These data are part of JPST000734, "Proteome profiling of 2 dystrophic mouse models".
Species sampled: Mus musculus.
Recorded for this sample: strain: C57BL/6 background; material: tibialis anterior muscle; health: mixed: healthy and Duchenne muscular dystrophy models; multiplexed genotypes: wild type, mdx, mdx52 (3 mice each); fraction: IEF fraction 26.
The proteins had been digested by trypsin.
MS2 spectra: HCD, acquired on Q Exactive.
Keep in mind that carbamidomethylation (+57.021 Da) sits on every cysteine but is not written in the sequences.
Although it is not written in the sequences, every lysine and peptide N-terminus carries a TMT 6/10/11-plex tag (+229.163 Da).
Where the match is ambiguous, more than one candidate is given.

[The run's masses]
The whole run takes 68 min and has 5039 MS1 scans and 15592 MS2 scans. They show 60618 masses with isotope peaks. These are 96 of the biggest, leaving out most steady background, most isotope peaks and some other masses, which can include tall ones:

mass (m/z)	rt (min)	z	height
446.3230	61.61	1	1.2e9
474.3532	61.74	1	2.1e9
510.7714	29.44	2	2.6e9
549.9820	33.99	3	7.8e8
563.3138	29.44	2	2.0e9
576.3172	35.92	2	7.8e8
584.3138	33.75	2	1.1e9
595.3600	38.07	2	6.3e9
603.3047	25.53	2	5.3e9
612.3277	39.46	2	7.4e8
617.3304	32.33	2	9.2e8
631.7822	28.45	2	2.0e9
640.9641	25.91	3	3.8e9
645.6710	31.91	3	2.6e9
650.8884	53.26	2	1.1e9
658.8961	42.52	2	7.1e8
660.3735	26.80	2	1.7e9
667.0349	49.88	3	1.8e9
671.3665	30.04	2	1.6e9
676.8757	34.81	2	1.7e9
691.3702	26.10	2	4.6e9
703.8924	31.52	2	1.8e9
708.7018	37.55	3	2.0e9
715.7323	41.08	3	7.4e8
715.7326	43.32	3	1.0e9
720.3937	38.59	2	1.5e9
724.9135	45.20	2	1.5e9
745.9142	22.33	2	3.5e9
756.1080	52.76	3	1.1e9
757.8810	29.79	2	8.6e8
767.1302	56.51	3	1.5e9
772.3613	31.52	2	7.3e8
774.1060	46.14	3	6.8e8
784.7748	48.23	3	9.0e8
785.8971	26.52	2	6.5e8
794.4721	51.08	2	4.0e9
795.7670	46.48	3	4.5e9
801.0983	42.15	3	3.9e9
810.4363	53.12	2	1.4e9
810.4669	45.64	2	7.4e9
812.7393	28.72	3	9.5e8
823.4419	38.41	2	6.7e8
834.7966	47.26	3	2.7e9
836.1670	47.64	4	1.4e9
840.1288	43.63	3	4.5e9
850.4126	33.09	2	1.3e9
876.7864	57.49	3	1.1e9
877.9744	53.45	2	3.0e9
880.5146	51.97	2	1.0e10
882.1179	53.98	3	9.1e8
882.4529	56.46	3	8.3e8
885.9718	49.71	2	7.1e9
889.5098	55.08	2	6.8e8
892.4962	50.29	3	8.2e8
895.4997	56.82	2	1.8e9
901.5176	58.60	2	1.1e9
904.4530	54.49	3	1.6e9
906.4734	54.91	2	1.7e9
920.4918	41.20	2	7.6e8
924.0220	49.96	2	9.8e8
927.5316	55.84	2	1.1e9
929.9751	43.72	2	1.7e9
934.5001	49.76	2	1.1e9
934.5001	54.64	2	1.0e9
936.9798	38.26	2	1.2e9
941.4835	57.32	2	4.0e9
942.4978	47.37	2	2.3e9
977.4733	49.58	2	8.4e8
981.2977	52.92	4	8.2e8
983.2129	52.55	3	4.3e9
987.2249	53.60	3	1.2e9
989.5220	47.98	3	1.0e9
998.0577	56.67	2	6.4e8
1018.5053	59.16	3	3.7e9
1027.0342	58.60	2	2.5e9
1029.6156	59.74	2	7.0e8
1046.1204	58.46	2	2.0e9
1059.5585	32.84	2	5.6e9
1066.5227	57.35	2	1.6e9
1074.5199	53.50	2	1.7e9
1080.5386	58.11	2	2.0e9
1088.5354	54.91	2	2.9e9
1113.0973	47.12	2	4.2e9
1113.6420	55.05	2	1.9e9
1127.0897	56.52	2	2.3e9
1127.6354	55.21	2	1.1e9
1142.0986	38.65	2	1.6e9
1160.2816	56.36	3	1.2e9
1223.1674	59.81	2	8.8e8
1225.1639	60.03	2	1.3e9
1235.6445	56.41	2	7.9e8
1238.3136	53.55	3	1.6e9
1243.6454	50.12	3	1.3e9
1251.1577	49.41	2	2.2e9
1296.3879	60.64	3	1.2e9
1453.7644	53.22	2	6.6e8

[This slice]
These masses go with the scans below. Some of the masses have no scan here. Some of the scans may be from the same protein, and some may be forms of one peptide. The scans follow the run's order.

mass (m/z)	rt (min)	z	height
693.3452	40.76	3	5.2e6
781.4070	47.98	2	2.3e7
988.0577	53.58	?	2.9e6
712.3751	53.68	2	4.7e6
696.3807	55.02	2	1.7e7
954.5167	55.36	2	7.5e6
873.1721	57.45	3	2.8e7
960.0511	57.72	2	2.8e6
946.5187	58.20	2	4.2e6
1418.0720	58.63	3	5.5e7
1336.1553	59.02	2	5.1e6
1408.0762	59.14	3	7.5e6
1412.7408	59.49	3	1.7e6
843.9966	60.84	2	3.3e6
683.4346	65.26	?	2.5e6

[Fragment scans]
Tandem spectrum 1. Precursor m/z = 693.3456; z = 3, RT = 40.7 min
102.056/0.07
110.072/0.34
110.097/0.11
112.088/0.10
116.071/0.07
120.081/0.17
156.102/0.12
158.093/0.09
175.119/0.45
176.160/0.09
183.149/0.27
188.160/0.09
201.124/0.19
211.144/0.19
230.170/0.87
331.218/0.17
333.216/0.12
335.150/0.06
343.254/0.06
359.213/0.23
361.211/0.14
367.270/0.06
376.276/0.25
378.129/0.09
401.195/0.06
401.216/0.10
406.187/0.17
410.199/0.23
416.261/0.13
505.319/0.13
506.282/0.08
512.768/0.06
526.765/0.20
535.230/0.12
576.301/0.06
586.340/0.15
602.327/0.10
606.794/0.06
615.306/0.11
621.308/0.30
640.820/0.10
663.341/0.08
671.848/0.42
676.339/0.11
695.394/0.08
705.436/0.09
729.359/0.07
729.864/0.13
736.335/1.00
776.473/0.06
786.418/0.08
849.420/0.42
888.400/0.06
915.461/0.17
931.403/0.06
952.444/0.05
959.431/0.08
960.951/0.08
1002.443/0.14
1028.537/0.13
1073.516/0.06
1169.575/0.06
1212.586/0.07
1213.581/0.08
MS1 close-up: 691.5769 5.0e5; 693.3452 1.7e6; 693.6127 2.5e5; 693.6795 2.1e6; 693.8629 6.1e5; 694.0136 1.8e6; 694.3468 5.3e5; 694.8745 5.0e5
Labelled peaks: 736.335 b4, 230.170 intact tag, 175.119 y1, 849.420 b5, 671.848 y11++, 621.308 b3, 183.149 internal-LP-CO, 359.213 b1, 410.199 y6++, 211.144 internal-LP, 406.187 y3, 331.218 a1, 120.081 Imm-F, 1002.443 y8-NH3, 535.230 y4, 615.306 y10++, 112.088 Imm-R-NH3, 158.093 y1-NH3, 378.129 internal-FDD, 1213.581 y10-NH3 M+1, 506.282 b2, 663.341 y11-NH3++, 729.359 y12++, 102.056 Imm-E, 1212.586 y10-NH3, 401.195 y6-H2O++, 606.794 y10-NH3++, 931.403 y7-NH3, 335.150 y2
Leading candidate: EFDDLPLAEQREACR
Est. probability: 0.99
From: Sarcoplasmic/endoplasmic reticulum calcium ATPase 1 (Atp2a1, Q8R429)

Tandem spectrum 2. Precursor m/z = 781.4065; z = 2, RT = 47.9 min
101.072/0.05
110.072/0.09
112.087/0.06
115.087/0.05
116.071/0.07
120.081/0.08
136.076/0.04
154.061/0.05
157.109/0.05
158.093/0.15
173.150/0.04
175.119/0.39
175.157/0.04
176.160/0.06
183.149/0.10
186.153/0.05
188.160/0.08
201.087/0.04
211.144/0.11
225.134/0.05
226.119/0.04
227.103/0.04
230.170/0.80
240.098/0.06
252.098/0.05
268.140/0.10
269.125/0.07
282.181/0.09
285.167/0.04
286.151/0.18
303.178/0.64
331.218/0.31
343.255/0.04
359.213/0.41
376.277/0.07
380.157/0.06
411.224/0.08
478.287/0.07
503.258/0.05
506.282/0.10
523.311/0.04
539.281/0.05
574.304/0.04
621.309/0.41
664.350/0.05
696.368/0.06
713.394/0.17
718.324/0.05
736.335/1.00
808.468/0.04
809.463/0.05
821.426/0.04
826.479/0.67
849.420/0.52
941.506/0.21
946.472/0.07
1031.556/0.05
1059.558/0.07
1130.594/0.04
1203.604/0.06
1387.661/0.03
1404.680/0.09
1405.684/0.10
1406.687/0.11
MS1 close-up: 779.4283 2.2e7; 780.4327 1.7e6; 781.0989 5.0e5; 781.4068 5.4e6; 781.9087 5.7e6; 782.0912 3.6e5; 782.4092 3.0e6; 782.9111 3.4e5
Relative to scan 1, the neutral mass is about 516.22 Da lighter. Shared peaks include scan 1's b1, b2, b3, b4, b5 and y1.
Labelled peaks: 736.335 b4, 230.170 intact tag, 826.479 y7, 303.178 y2, 849.420 b5, 621.309 b3, 359.213 b1, 175.119 y1, 331.218 a1, 941.506 y8, 286.151 y2-NH3, 713.394 y6, 158.093 y1-NH3, 211.144 internal-LP, 506.282 b2, 183.149 internal-LP-CO, 282.181 internal-PLA, 120.081 Imm-F, 411.224 internal-PLAE, 478.287 a2, 1059.558 b7, 946.472 b6, 1203.604 y10, 112.087 Imm-R-NH3, 696.368 y6-NH3, 503.258 y4, 718.324 b4-H2O, 157.109 y1-H2O, 539.281 internal-PLAEQ, 1031.556 a7, 101.072 Imm-Q, 821.426 a5, 285.167 y2-H2O, 1130.594 b8, 201.087 internal-AE, 808.468 y7-H2O
Leading candidate: EFDDLPLAEQR
Est. probability: 0.99
From: Sarcoplasmic/endoplasmic reticulum calcium ATPase 1 (Atp2a1, Q8R429)

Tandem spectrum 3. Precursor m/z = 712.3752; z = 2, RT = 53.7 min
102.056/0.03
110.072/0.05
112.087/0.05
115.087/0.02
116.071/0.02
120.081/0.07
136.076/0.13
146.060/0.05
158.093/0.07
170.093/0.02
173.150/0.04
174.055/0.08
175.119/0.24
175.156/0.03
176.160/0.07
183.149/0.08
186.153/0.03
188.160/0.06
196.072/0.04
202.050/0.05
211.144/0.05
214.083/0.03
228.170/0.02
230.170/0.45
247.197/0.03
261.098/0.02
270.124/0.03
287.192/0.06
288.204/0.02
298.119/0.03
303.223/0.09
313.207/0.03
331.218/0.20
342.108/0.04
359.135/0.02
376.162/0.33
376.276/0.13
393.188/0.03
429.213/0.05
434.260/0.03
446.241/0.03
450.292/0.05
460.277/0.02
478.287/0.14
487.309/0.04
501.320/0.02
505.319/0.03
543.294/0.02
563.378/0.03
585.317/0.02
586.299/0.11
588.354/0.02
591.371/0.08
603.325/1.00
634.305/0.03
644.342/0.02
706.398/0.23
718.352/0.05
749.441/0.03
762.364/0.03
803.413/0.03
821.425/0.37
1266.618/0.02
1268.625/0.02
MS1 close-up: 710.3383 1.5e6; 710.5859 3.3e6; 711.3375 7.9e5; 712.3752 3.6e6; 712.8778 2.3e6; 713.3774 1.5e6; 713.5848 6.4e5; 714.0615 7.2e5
Labelled peaks: 603.325 y4, 230.170 intact tag, 821.425 b5, 376.162 y2-NH3, 175.119 y1, 706.398 b4, 331.218 b1, 478.287 b2, 586.299 y4-NH3, 303.223 a1, 183.149 internal-PI-CO, 591.371 b3, 158.093 y1-NH3, 120.081 Imm-F, 450.292 a2, 718.352 y5, 211.144 internal-PI, 429.213 internal-PIW[+31.9898], 112.087 Imm-R-NH3, 563.378 a3, 803.413 b5-H2O, 393.188 y2, 460.277 b2-H2O, 585.317 y4-H2O
Leading candidate: TFLDDPIW[+31.9898]R
Est. probability: 0.90
From: Cytoplasmic FMR1-interacting protein 1 (Cyfip1, Q7TMB8)

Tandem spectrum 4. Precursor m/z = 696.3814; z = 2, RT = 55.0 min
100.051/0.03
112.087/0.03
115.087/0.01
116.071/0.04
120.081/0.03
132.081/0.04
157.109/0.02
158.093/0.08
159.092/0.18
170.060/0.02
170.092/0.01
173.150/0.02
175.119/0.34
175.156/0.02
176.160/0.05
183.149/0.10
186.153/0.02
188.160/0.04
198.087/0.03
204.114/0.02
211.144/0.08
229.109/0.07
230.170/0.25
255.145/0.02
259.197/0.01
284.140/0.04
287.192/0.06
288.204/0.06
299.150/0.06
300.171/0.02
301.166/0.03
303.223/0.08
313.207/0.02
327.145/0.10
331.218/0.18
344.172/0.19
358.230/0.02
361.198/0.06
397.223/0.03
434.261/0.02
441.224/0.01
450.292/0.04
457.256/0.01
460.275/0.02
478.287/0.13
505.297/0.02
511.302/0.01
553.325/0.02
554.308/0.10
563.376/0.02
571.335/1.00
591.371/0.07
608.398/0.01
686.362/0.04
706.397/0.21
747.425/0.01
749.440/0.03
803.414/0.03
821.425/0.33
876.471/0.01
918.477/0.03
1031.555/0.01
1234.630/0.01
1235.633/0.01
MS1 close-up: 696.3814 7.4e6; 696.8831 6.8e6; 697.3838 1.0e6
Compared with scan 3, the neutral mass is about 31.99 Da lighter. Shared peaks include scan 3's b1, b2, b3, b4, b5 and y1. Moved by the same mass: that scan's y2 to 361.198, y4 to 571.335, y5 to 686.362.
Labelled peaks: 571.335 y4, 175.119 y1, 821.425 b5, 230.170 intact tag, 706.397 b4, 344.172 y2-NH3, 331.218 b1, 159.092 Imm-W, 478.287 b2, 183.149 internal-PI-CO, 554.308 y4-NH3, 303.223 a1, 158.093 y1-NH3, 211.144 internal-PI, 591.371 b3, 361.198 y2, 450.292 a2, 686.362 y5, 397.223 internal-PIW, 803.414 b5-H2O, 918.477 b6, 112.087 Imm-R-NH3, 120.081 Imm-F, 553.325 y4-H2O, 563.376 a3, 460.275 b2-H2O, 157.109 y1-H2O, 300.171 internal-IW, 1031.555 b7, 457.256 y3-NH3
Leading candidate: TFLDDPIWR
Est. probability: 0.99
From: Cytoplasmic FMR1-interacting protein 1 (Cyfip1, Q7TMB8)

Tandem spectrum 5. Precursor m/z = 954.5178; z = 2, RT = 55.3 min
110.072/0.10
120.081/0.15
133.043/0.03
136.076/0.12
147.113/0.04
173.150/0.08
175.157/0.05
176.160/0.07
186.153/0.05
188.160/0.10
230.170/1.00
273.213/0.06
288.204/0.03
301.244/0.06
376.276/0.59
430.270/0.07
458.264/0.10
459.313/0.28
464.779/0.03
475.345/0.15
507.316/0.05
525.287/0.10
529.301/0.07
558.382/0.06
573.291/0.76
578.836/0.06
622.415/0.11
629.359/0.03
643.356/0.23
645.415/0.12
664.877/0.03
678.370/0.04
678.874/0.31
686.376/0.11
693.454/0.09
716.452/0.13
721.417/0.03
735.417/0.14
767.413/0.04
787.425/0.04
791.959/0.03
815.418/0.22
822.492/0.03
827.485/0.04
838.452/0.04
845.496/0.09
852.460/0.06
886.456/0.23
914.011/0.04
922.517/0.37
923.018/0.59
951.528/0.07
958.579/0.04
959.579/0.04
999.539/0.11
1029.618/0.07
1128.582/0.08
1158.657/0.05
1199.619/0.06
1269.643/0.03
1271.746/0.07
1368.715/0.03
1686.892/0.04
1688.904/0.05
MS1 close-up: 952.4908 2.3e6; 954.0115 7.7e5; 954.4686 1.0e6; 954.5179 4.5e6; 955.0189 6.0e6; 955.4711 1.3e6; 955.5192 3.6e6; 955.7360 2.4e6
Labelled peaks: 230.170 intact tag, 573.291 b3, 923.018 parent-CH4SO++ M+1, 376.276 y1, 922.517 parent-CH4SO++, 459.313 y2-CH4SO, 886.456 b6, 815.418 b5, 716.452 y5-CH4SO, 645.415 y4-CH4SO, 999.539 b7, 686.376 b4, 458.264 b2, 845.496 y6-CH4SO, 1128.582 b8, 1271.746 y10-CH4SO, 1029.618 y8-CH4SO, 430.270 a2, 558.382 y3-CH4SO, 1199.619 b9, 1158.657 y9-CH4SO, 787.425 a5, 959.579 y7-CH4SO M+1, 958.579 y7-CH4SO
Leading candidate: PMDIEAIEASVM[+15.9949]K
Est. probability: 0.95
Could also be: PMDIEAIEASM[+15.9949]VK (0.05)
From: Pyruvate dehydrogenase E1 component subunit beta, mitochondrial (Pdhb, Q9D051)

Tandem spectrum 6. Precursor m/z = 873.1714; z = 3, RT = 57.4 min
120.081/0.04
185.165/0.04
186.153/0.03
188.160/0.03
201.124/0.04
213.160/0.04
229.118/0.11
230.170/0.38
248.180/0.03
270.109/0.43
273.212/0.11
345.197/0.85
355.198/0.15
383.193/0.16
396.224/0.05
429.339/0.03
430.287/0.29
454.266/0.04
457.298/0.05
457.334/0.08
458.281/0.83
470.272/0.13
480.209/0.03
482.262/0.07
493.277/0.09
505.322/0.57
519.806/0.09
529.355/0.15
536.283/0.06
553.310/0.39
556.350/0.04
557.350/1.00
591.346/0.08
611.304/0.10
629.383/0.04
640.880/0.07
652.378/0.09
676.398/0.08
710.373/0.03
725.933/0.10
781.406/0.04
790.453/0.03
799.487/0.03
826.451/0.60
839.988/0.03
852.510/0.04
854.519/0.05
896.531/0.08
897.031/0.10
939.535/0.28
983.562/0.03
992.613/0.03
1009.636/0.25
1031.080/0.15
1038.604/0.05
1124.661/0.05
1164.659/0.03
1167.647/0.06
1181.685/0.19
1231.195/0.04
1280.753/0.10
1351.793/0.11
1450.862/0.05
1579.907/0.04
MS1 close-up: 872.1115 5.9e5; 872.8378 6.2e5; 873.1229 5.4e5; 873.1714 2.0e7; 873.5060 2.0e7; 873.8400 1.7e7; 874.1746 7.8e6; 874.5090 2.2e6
Labelled peaks: 557.350 b3, 345.197 b1, 458.281 b2, 826.451 b6, 505.322 y7++, 270.109 internal-PGD, 553.310 y5, 230.170 intact tag, 430.287 a2, 939.535 b7, 1009.636 y7, 1181.685 y9, 383.193 internal-PGDI, 1031.080 y18++, 529.355 a3, 1351.793 y11, 229.118 internal-DI, 611.304 internal-PGDIVE, 897.031 y15++ M+1, 1280.753 y10, 725.933 y12++, 652.378 y6, 896.531 y15++, 676.398 y11++, 591.346 y9++, 457.334 internal-KV, 482.262 internal-PGDIV, 640.880 y10++, 1167.647 b9, 536.283 y5-NH3, 1450.862 y12, 1124.661 y8, 1038.604 b8, 201.124 internal-DI-CO, 629.383 internal-VGDK, 1579.907 y13, 185.165 internal-IV-CO, 213.160 internal-IV, 983.562 b15++, 429.339 internal-KV-CO, 790.453 y13++, 992.613 y7-NH3, 839.988 y14++, 1164.659 y9-NH3
Leading candidate: DIVPGDIVEVAVGDKVPAD[-18.0106]IR
Est. probability: 0.65
Could also be: DIVPGDIVEVAVGDKVPAD[-18.0106]LR (0.20)
From: Sarcoplasmic/endoplasmic reticulum calcium ATPase 1 (Atp2a1, Q8R429) (or a close relative)

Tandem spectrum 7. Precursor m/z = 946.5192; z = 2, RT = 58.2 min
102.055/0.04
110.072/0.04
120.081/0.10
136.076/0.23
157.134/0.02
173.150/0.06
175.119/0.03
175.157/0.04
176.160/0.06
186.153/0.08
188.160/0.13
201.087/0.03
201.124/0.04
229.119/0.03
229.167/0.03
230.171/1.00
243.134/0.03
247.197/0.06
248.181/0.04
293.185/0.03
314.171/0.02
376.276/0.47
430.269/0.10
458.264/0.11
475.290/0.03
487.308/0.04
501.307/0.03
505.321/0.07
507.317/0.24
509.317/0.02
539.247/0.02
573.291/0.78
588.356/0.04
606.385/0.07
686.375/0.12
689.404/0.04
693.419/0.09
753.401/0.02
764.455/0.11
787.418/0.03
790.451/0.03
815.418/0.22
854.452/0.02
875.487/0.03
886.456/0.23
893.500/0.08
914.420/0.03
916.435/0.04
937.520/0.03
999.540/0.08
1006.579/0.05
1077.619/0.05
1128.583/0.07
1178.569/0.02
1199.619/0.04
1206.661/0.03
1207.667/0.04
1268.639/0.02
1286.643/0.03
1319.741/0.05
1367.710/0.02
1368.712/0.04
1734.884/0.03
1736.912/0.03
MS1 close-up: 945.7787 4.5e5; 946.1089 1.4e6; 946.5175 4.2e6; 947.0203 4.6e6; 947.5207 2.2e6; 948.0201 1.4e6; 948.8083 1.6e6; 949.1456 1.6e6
Relative to scan 5, this peptide measures about 16.00 Da lighter. Recurring here: that scan's b3, b4, b5, b6, b7, b8, b9 and y1.
Labelled peaks: 230.171 intact tag, 573.291 b3, 376.276 y1, 507.317 y2, 886.456 b6, 815.418 b5, 686.375 b4, 458.264 b2, 764.455 y5, 430.269 a2, 693.419 y4, 999.540 b7, 893.500 y6, 606.385 y3, 1128.583 b8, 1006.579 y7, 1319.741 y10, 1077.619 y8, 102.055 Imm-E, 1199.619 b9, 1207.667 y9 M+1, 1368.712 b11-H2O M+1, 201.124 internal-DI-CO, 937.520 parent-H2O++, 201.087 internal-EA, 875.487 y6-H2O, 787.418 a5, 1286.643 b10, 1206.661 y9, 243.134 internal-IE, 229.119 internal-DI, 314.171 internal-IEA, 1268.639 b10-H2O, 1367.710 b11-H2O
Leading candidate: PMDIEAIEASVMK
Est. probability: 0.99
From: Pyruvate dehydrogenase E1 component subunit beta, mitochondrial (Pdhb, Q9D051)

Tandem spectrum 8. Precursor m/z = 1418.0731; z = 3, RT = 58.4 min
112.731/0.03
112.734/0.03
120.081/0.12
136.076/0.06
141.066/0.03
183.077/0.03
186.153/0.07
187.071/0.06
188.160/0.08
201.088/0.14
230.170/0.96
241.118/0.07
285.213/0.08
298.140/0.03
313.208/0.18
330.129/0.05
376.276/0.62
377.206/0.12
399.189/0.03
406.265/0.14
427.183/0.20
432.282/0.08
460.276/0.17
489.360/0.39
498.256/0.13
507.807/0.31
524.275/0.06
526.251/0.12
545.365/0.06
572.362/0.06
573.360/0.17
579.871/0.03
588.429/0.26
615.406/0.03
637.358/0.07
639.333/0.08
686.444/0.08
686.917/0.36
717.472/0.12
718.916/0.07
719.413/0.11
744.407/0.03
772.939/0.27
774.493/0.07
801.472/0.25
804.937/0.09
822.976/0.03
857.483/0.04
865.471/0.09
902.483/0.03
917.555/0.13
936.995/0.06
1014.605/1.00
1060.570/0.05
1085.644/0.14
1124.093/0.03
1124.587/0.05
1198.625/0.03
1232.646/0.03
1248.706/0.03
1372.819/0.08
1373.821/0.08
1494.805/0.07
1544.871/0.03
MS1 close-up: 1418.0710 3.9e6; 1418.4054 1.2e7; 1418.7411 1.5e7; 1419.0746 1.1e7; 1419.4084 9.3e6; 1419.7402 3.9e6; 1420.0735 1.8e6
Labelled peaks: 1014.605 y7, 230.170 intact tag, 376.276 y1, 489.360 y2, 507.807 y7++, 588.429 y3, 801.472 b5-CH4SO, 427.183 internal-PE[+14.0157]GE, 460.276 b2-CH4SO, 573.360 b3-CH4SO, 1085.644 y8, 201.088 internal-E[+14.0157]G, 917.555 y6, 717.472 y4, 526.251 internal-PE[+14.0157]GEV, 120.081 Imm-F, 377.206 b1, 719.413 b8++ M+1, 865.471 b5, 804.937 b10++, 686.444 b4-CH4SO, 1373.821 b8-CH4SO M+1, 1372.819 b8-CH4SO, 639.333 internal-PE[+14.0157]GEVL, 718.916 b8++, 241.118 internal-PE[+14.0157], 637.358 b3, 774.493 y5, 572.362 internal-DKV, 524.275 b2, 136.076 Imm-Y, 187.071 internal-GE, 330.129 internal-E[+14.0157]GE, 1248.706 y9, 183.077 internal-E[+14.0157]G-H2O, 298.140 internal-PE[+14.0157]G, 1544.871 b10-CH4SO
Leading candidate: M[+15.9949]FIIDKVDGDVCSLNEFSITGSTYAPE[+14.0157]GEVLK
Est. probability: 0.40
From: Sarcoplasmic/endoplasmic reticulum calcium ATPase 1 (Atp2a1, Q8R429), if the peptide is right

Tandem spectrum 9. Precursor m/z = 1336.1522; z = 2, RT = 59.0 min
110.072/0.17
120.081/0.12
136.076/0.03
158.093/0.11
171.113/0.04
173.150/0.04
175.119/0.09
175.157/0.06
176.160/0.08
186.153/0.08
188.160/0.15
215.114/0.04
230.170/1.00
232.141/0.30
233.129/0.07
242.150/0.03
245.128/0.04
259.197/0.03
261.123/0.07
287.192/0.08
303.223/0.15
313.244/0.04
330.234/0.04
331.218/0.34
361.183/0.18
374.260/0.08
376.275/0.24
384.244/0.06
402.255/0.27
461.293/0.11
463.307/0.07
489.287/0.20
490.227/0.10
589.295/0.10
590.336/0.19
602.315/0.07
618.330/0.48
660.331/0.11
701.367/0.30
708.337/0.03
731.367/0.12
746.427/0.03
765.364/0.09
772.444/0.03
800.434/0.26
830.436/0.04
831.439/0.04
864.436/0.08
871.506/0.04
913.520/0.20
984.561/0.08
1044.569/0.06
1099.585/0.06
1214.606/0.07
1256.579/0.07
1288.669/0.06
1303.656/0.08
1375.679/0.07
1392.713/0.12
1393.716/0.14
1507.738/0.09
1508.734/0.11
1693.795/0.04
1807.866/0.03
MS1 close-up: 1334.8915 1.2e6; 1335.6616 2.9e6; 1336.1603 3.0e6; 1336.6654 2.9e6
Labelled peaks: no ion series assigned
Leading candidate: unidentified

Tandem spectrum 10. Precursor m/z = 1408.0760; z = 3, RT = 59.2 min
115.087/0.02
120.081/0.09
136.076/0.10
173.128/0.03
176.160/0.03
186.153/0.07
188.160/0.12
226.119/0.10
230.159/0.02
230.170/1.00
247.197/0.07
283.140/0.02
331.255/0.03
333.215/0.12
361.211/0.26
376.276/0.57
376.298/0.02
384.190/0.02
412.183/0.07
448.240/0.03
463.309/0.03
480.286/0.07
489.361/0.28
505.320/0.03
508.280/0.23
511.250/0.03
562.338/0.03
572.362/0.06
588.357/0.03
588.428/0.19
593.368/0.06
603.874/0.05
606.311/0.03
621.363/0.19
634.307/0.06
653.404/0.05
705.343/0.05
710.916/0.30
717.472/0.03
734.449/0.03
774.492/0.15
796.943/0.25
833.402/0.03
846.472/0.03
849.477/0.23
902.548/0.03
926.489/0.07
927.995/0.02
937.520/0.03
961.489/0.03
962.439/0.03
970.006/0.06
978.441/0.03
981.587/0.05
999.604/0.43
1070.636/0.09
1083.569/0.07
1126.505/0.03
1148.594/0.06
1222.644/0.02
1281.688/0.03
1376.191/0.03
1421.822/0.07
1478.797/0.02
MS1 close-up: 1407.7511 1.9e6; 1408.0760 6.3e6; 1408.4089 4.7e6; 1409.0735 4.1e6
Labelled peaks: 230.170 intact tag, 376.276 y1, 710.916 b8++, 489.361 y2, 361.211 b1, 796.943 b10++, 849.477 b5, 508.280 b2, 621.363 b3, 588.428 y3, 774.492 y5, 333.215 a1, 136.076 Imm-Y, 120.081 Imm-F, 1083.569 b15++, 480.286 a2, 926.489 b12++, 593.368 a3, 970.006 b13++, 572.362 internal-DKV, 653.404 b7++, 603.874 b6++, 846.472 b11++, 717.472 y4, 734.449 b4, 961.489 b13-NH3++
Leading candidate: MFIIDKVDGDVCSLNEFSITGSTYAPEGEVLK
Est. probability: 0.99
From: Sarcoplasmic/endoplasmic reticulum calcium ATPase 1 (Atp2a1, Q8R429)

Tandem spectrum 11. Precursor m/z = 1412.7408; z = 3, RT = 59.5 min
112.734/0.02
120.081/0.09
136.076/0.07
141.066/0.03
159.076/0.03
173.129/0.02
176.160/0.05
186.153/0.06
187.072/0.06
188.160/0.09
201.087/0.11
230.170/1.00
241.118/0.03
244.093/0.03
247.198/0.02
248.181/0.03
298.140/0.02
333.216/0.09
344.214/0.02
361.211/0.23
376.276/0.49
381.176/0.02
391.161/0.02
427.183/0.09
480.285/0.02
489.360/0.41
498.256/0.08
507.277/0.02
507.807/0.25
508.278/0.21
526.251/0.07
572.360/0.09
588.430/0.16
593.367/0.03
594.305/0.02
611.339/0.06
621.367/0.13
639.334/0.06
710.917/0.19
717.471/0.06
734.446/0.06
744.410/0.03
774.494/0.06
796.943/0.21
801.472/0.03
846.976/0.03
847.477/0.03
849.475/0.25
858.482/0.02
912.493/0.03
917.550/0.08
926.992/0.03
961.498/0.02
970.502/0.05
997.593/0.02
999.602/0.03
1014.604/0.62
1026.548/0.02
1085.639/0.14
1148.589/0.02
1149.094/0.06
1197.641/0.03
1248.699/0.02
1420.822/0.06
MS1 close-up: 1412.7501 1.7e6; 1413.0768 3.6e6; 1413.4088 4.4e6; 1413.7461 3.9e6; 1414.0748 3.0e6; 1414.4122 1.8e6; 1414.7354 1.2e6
Against scan 10, this peptide measures about 13.99 Da heavier. Recurring here: scan 10's b5, b8++, b10++, y1, y2, y3, y4 and y5.
Labelled peaks: 230.170 intact tag, 1014.604 y7, 376.276 y1, 489.360 y2, 507.807 y7++, 849.475 b5, 361.211 b1, 508.278 b2, 796.943 b10++, 710.917 b8++, 588.430 y3, 1085.639 y8, 621.367 b3, 201.087 internal-E[+14.0157]G, 333.216 a1, 427.183 internal-PE[+14.0157]GE, 120.081 Imm-F, 572.360 internal-DKV, 917.550 y6, 526.251 internal-PE[+14.0157]GEV, 136.076 Imm-Y, 187.072 internal-GE, 717.471 y4, 1420.822 b8, 734.446 b4, 774.494 y5, 639.334 internal-PE[+14.0157]GEVL, 241.118 internal-PE[+14.0157], 244.093 internal-NE, 141.066 internal-TG-H2O, 593.367 a3, 159.076 internal-TG, 961.498 b13-NH3++, 480.285 a2, 1248.699 y9, 298.140 internal-PE[+14.0157]G, 1026.548 b14++, 391.161 internal-NEF
Leading candidate: MFIIDKVDGDVCSLNEFSITGSTYAPE[+14.0157]GEVLK
Est. probability: 0.90
From: Sarcoplasmic/endoplasmic reticulum calcium ATPase 1 (Atp2a1, Q8R429)

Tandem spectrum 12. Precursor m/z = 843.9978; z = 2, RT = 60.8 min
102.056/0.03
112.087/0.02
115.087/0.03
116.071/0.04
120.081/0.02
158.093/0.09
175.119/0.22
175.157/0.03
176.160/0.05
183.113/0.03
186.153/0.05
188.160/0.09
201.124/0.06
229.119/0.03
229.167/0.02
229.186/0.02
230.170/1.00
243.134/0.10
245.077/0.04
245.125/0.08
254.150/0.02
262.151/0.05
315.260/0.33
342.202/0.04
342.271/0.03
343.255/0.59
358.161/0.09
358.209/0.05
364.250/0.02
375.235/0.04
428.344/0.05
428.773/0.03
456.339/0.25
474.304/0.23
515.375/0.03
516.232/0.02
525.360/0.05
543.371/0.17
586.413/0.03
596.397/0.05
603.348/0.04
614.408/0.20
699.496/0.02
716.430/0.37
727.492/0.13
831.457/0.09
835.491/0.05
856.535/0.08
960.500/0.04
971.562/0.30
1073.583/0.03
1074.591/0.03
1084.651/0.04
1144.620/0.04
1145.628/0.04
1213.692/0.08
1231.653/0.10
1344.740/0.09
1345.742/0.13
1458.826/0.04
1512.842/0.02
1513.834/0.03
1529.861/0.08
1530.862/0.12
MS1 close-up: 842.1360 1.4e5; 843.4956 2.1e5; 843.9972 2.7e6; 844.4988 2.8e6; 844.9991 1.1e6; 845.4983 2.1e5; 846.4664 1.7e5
Labelled peaks: 230.170 intact tag, 343.255 b1, 716.430 y6, 315.260 a1, 971.562 b7, 456.339 b2, 474.304 y4, 175.119 y1, 614.408 b4, 543.371 b3, 727.492 b5, 1345.742 y12 M+1, 1231.653 y11, 243.134 internal-LE, 358.161 internal-LED, 158.093 y1-NH3, 1344.740 y12, 831.457 y7, 856.535 b6, 245.125 y2-NH3, 1213.692 b9, 201.124 internal-LS, 525.360 b3-H2O, 358.209 y3-NH3, 262.151 y2, 428.344 a2, 596.397 b4-H2O, 835.491 parent-NH3++, 375.235 y3, 1145.628 y10 M+1, 342.202 internal-LEV, 960.500 y8, 1084.651 b8, 1144.620 y10, 603.348 y5, 245.077 internal-ED, 229.119 internal-DL, 586.413 a4, 1074.591 y9 M+1, 1073.583 y9, 102.056 Imm-E, 515.375 a3, 183.113 internal-LS-H2O, 112.087 Imm-R-NH3, 699.496 a5
Leading candidate: LLSALEDLEVLSR
Est. probability: 0.99
From: Mediator of RNA polymerase II transcription subunit 4 (Med4, Q9CQA5)

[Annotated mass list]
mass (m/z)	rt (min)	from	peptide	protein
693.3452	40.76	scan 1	EFDDLPLAEQREACR	Atp2a1
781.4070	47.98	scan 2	EFDDLPLAEQR	Atp2a1
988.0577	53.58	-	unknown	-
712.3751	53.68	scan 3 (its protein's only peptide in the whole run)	TFLDDPIW[+31.9898]R	Cyfip1 (rests on one peptide)
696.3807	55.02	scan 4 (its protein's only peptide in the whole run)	TFLDDPIWR	Cyfip1 (rests on one peptide)
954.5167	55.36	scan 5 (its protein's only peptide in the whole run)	PMDIEAIEASVM[+15.9949]K	Pdhb (rests on one peptide)
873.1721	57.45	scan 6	DIVPGDIVEVAVGDKVPAD[-18.0106]IR (I or L uncertain)	Atp2a1 (or a close relative)
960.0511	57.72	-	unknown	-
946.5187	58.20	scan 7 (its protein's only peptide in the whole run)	PMDIEAIEASVMK	Pdhb (rests on one peptide)
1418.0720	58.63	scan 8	M[+15.9949]FIIDKVDGDVCSLNEFSITGSTYAPE[+14.0157]GEVLK (only a guess)	Atp2a1, if the peptide is right
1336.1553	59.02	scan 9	unknown	-
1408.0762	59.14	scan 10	MFIIDKVDGDVCSLNEFSITGSTYAPEGEVLK	Atp2a1
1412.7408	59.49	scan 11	MFIIDKVDGDVCSLNEFSITGSTYAPE[+14.0157]GEVLK	Atp2a1
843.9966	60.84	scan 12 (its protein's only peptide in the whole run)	LLSALEDLEVLSR	Med4 (rests on one peptide)
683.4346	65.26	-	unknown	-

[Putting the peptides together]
- Scans 1, 2, 6, 10 and 11: 4 peptides of Sarcoplasmic/endoplasmic reticulum calcium ATPase 1 (Atp2a1, Q8R429). These scans cover residues 144-164, 366-397 and 657-671 of its 994 residues. 1 of the peptides could also come from a close relative. Scan 8 may belong here too.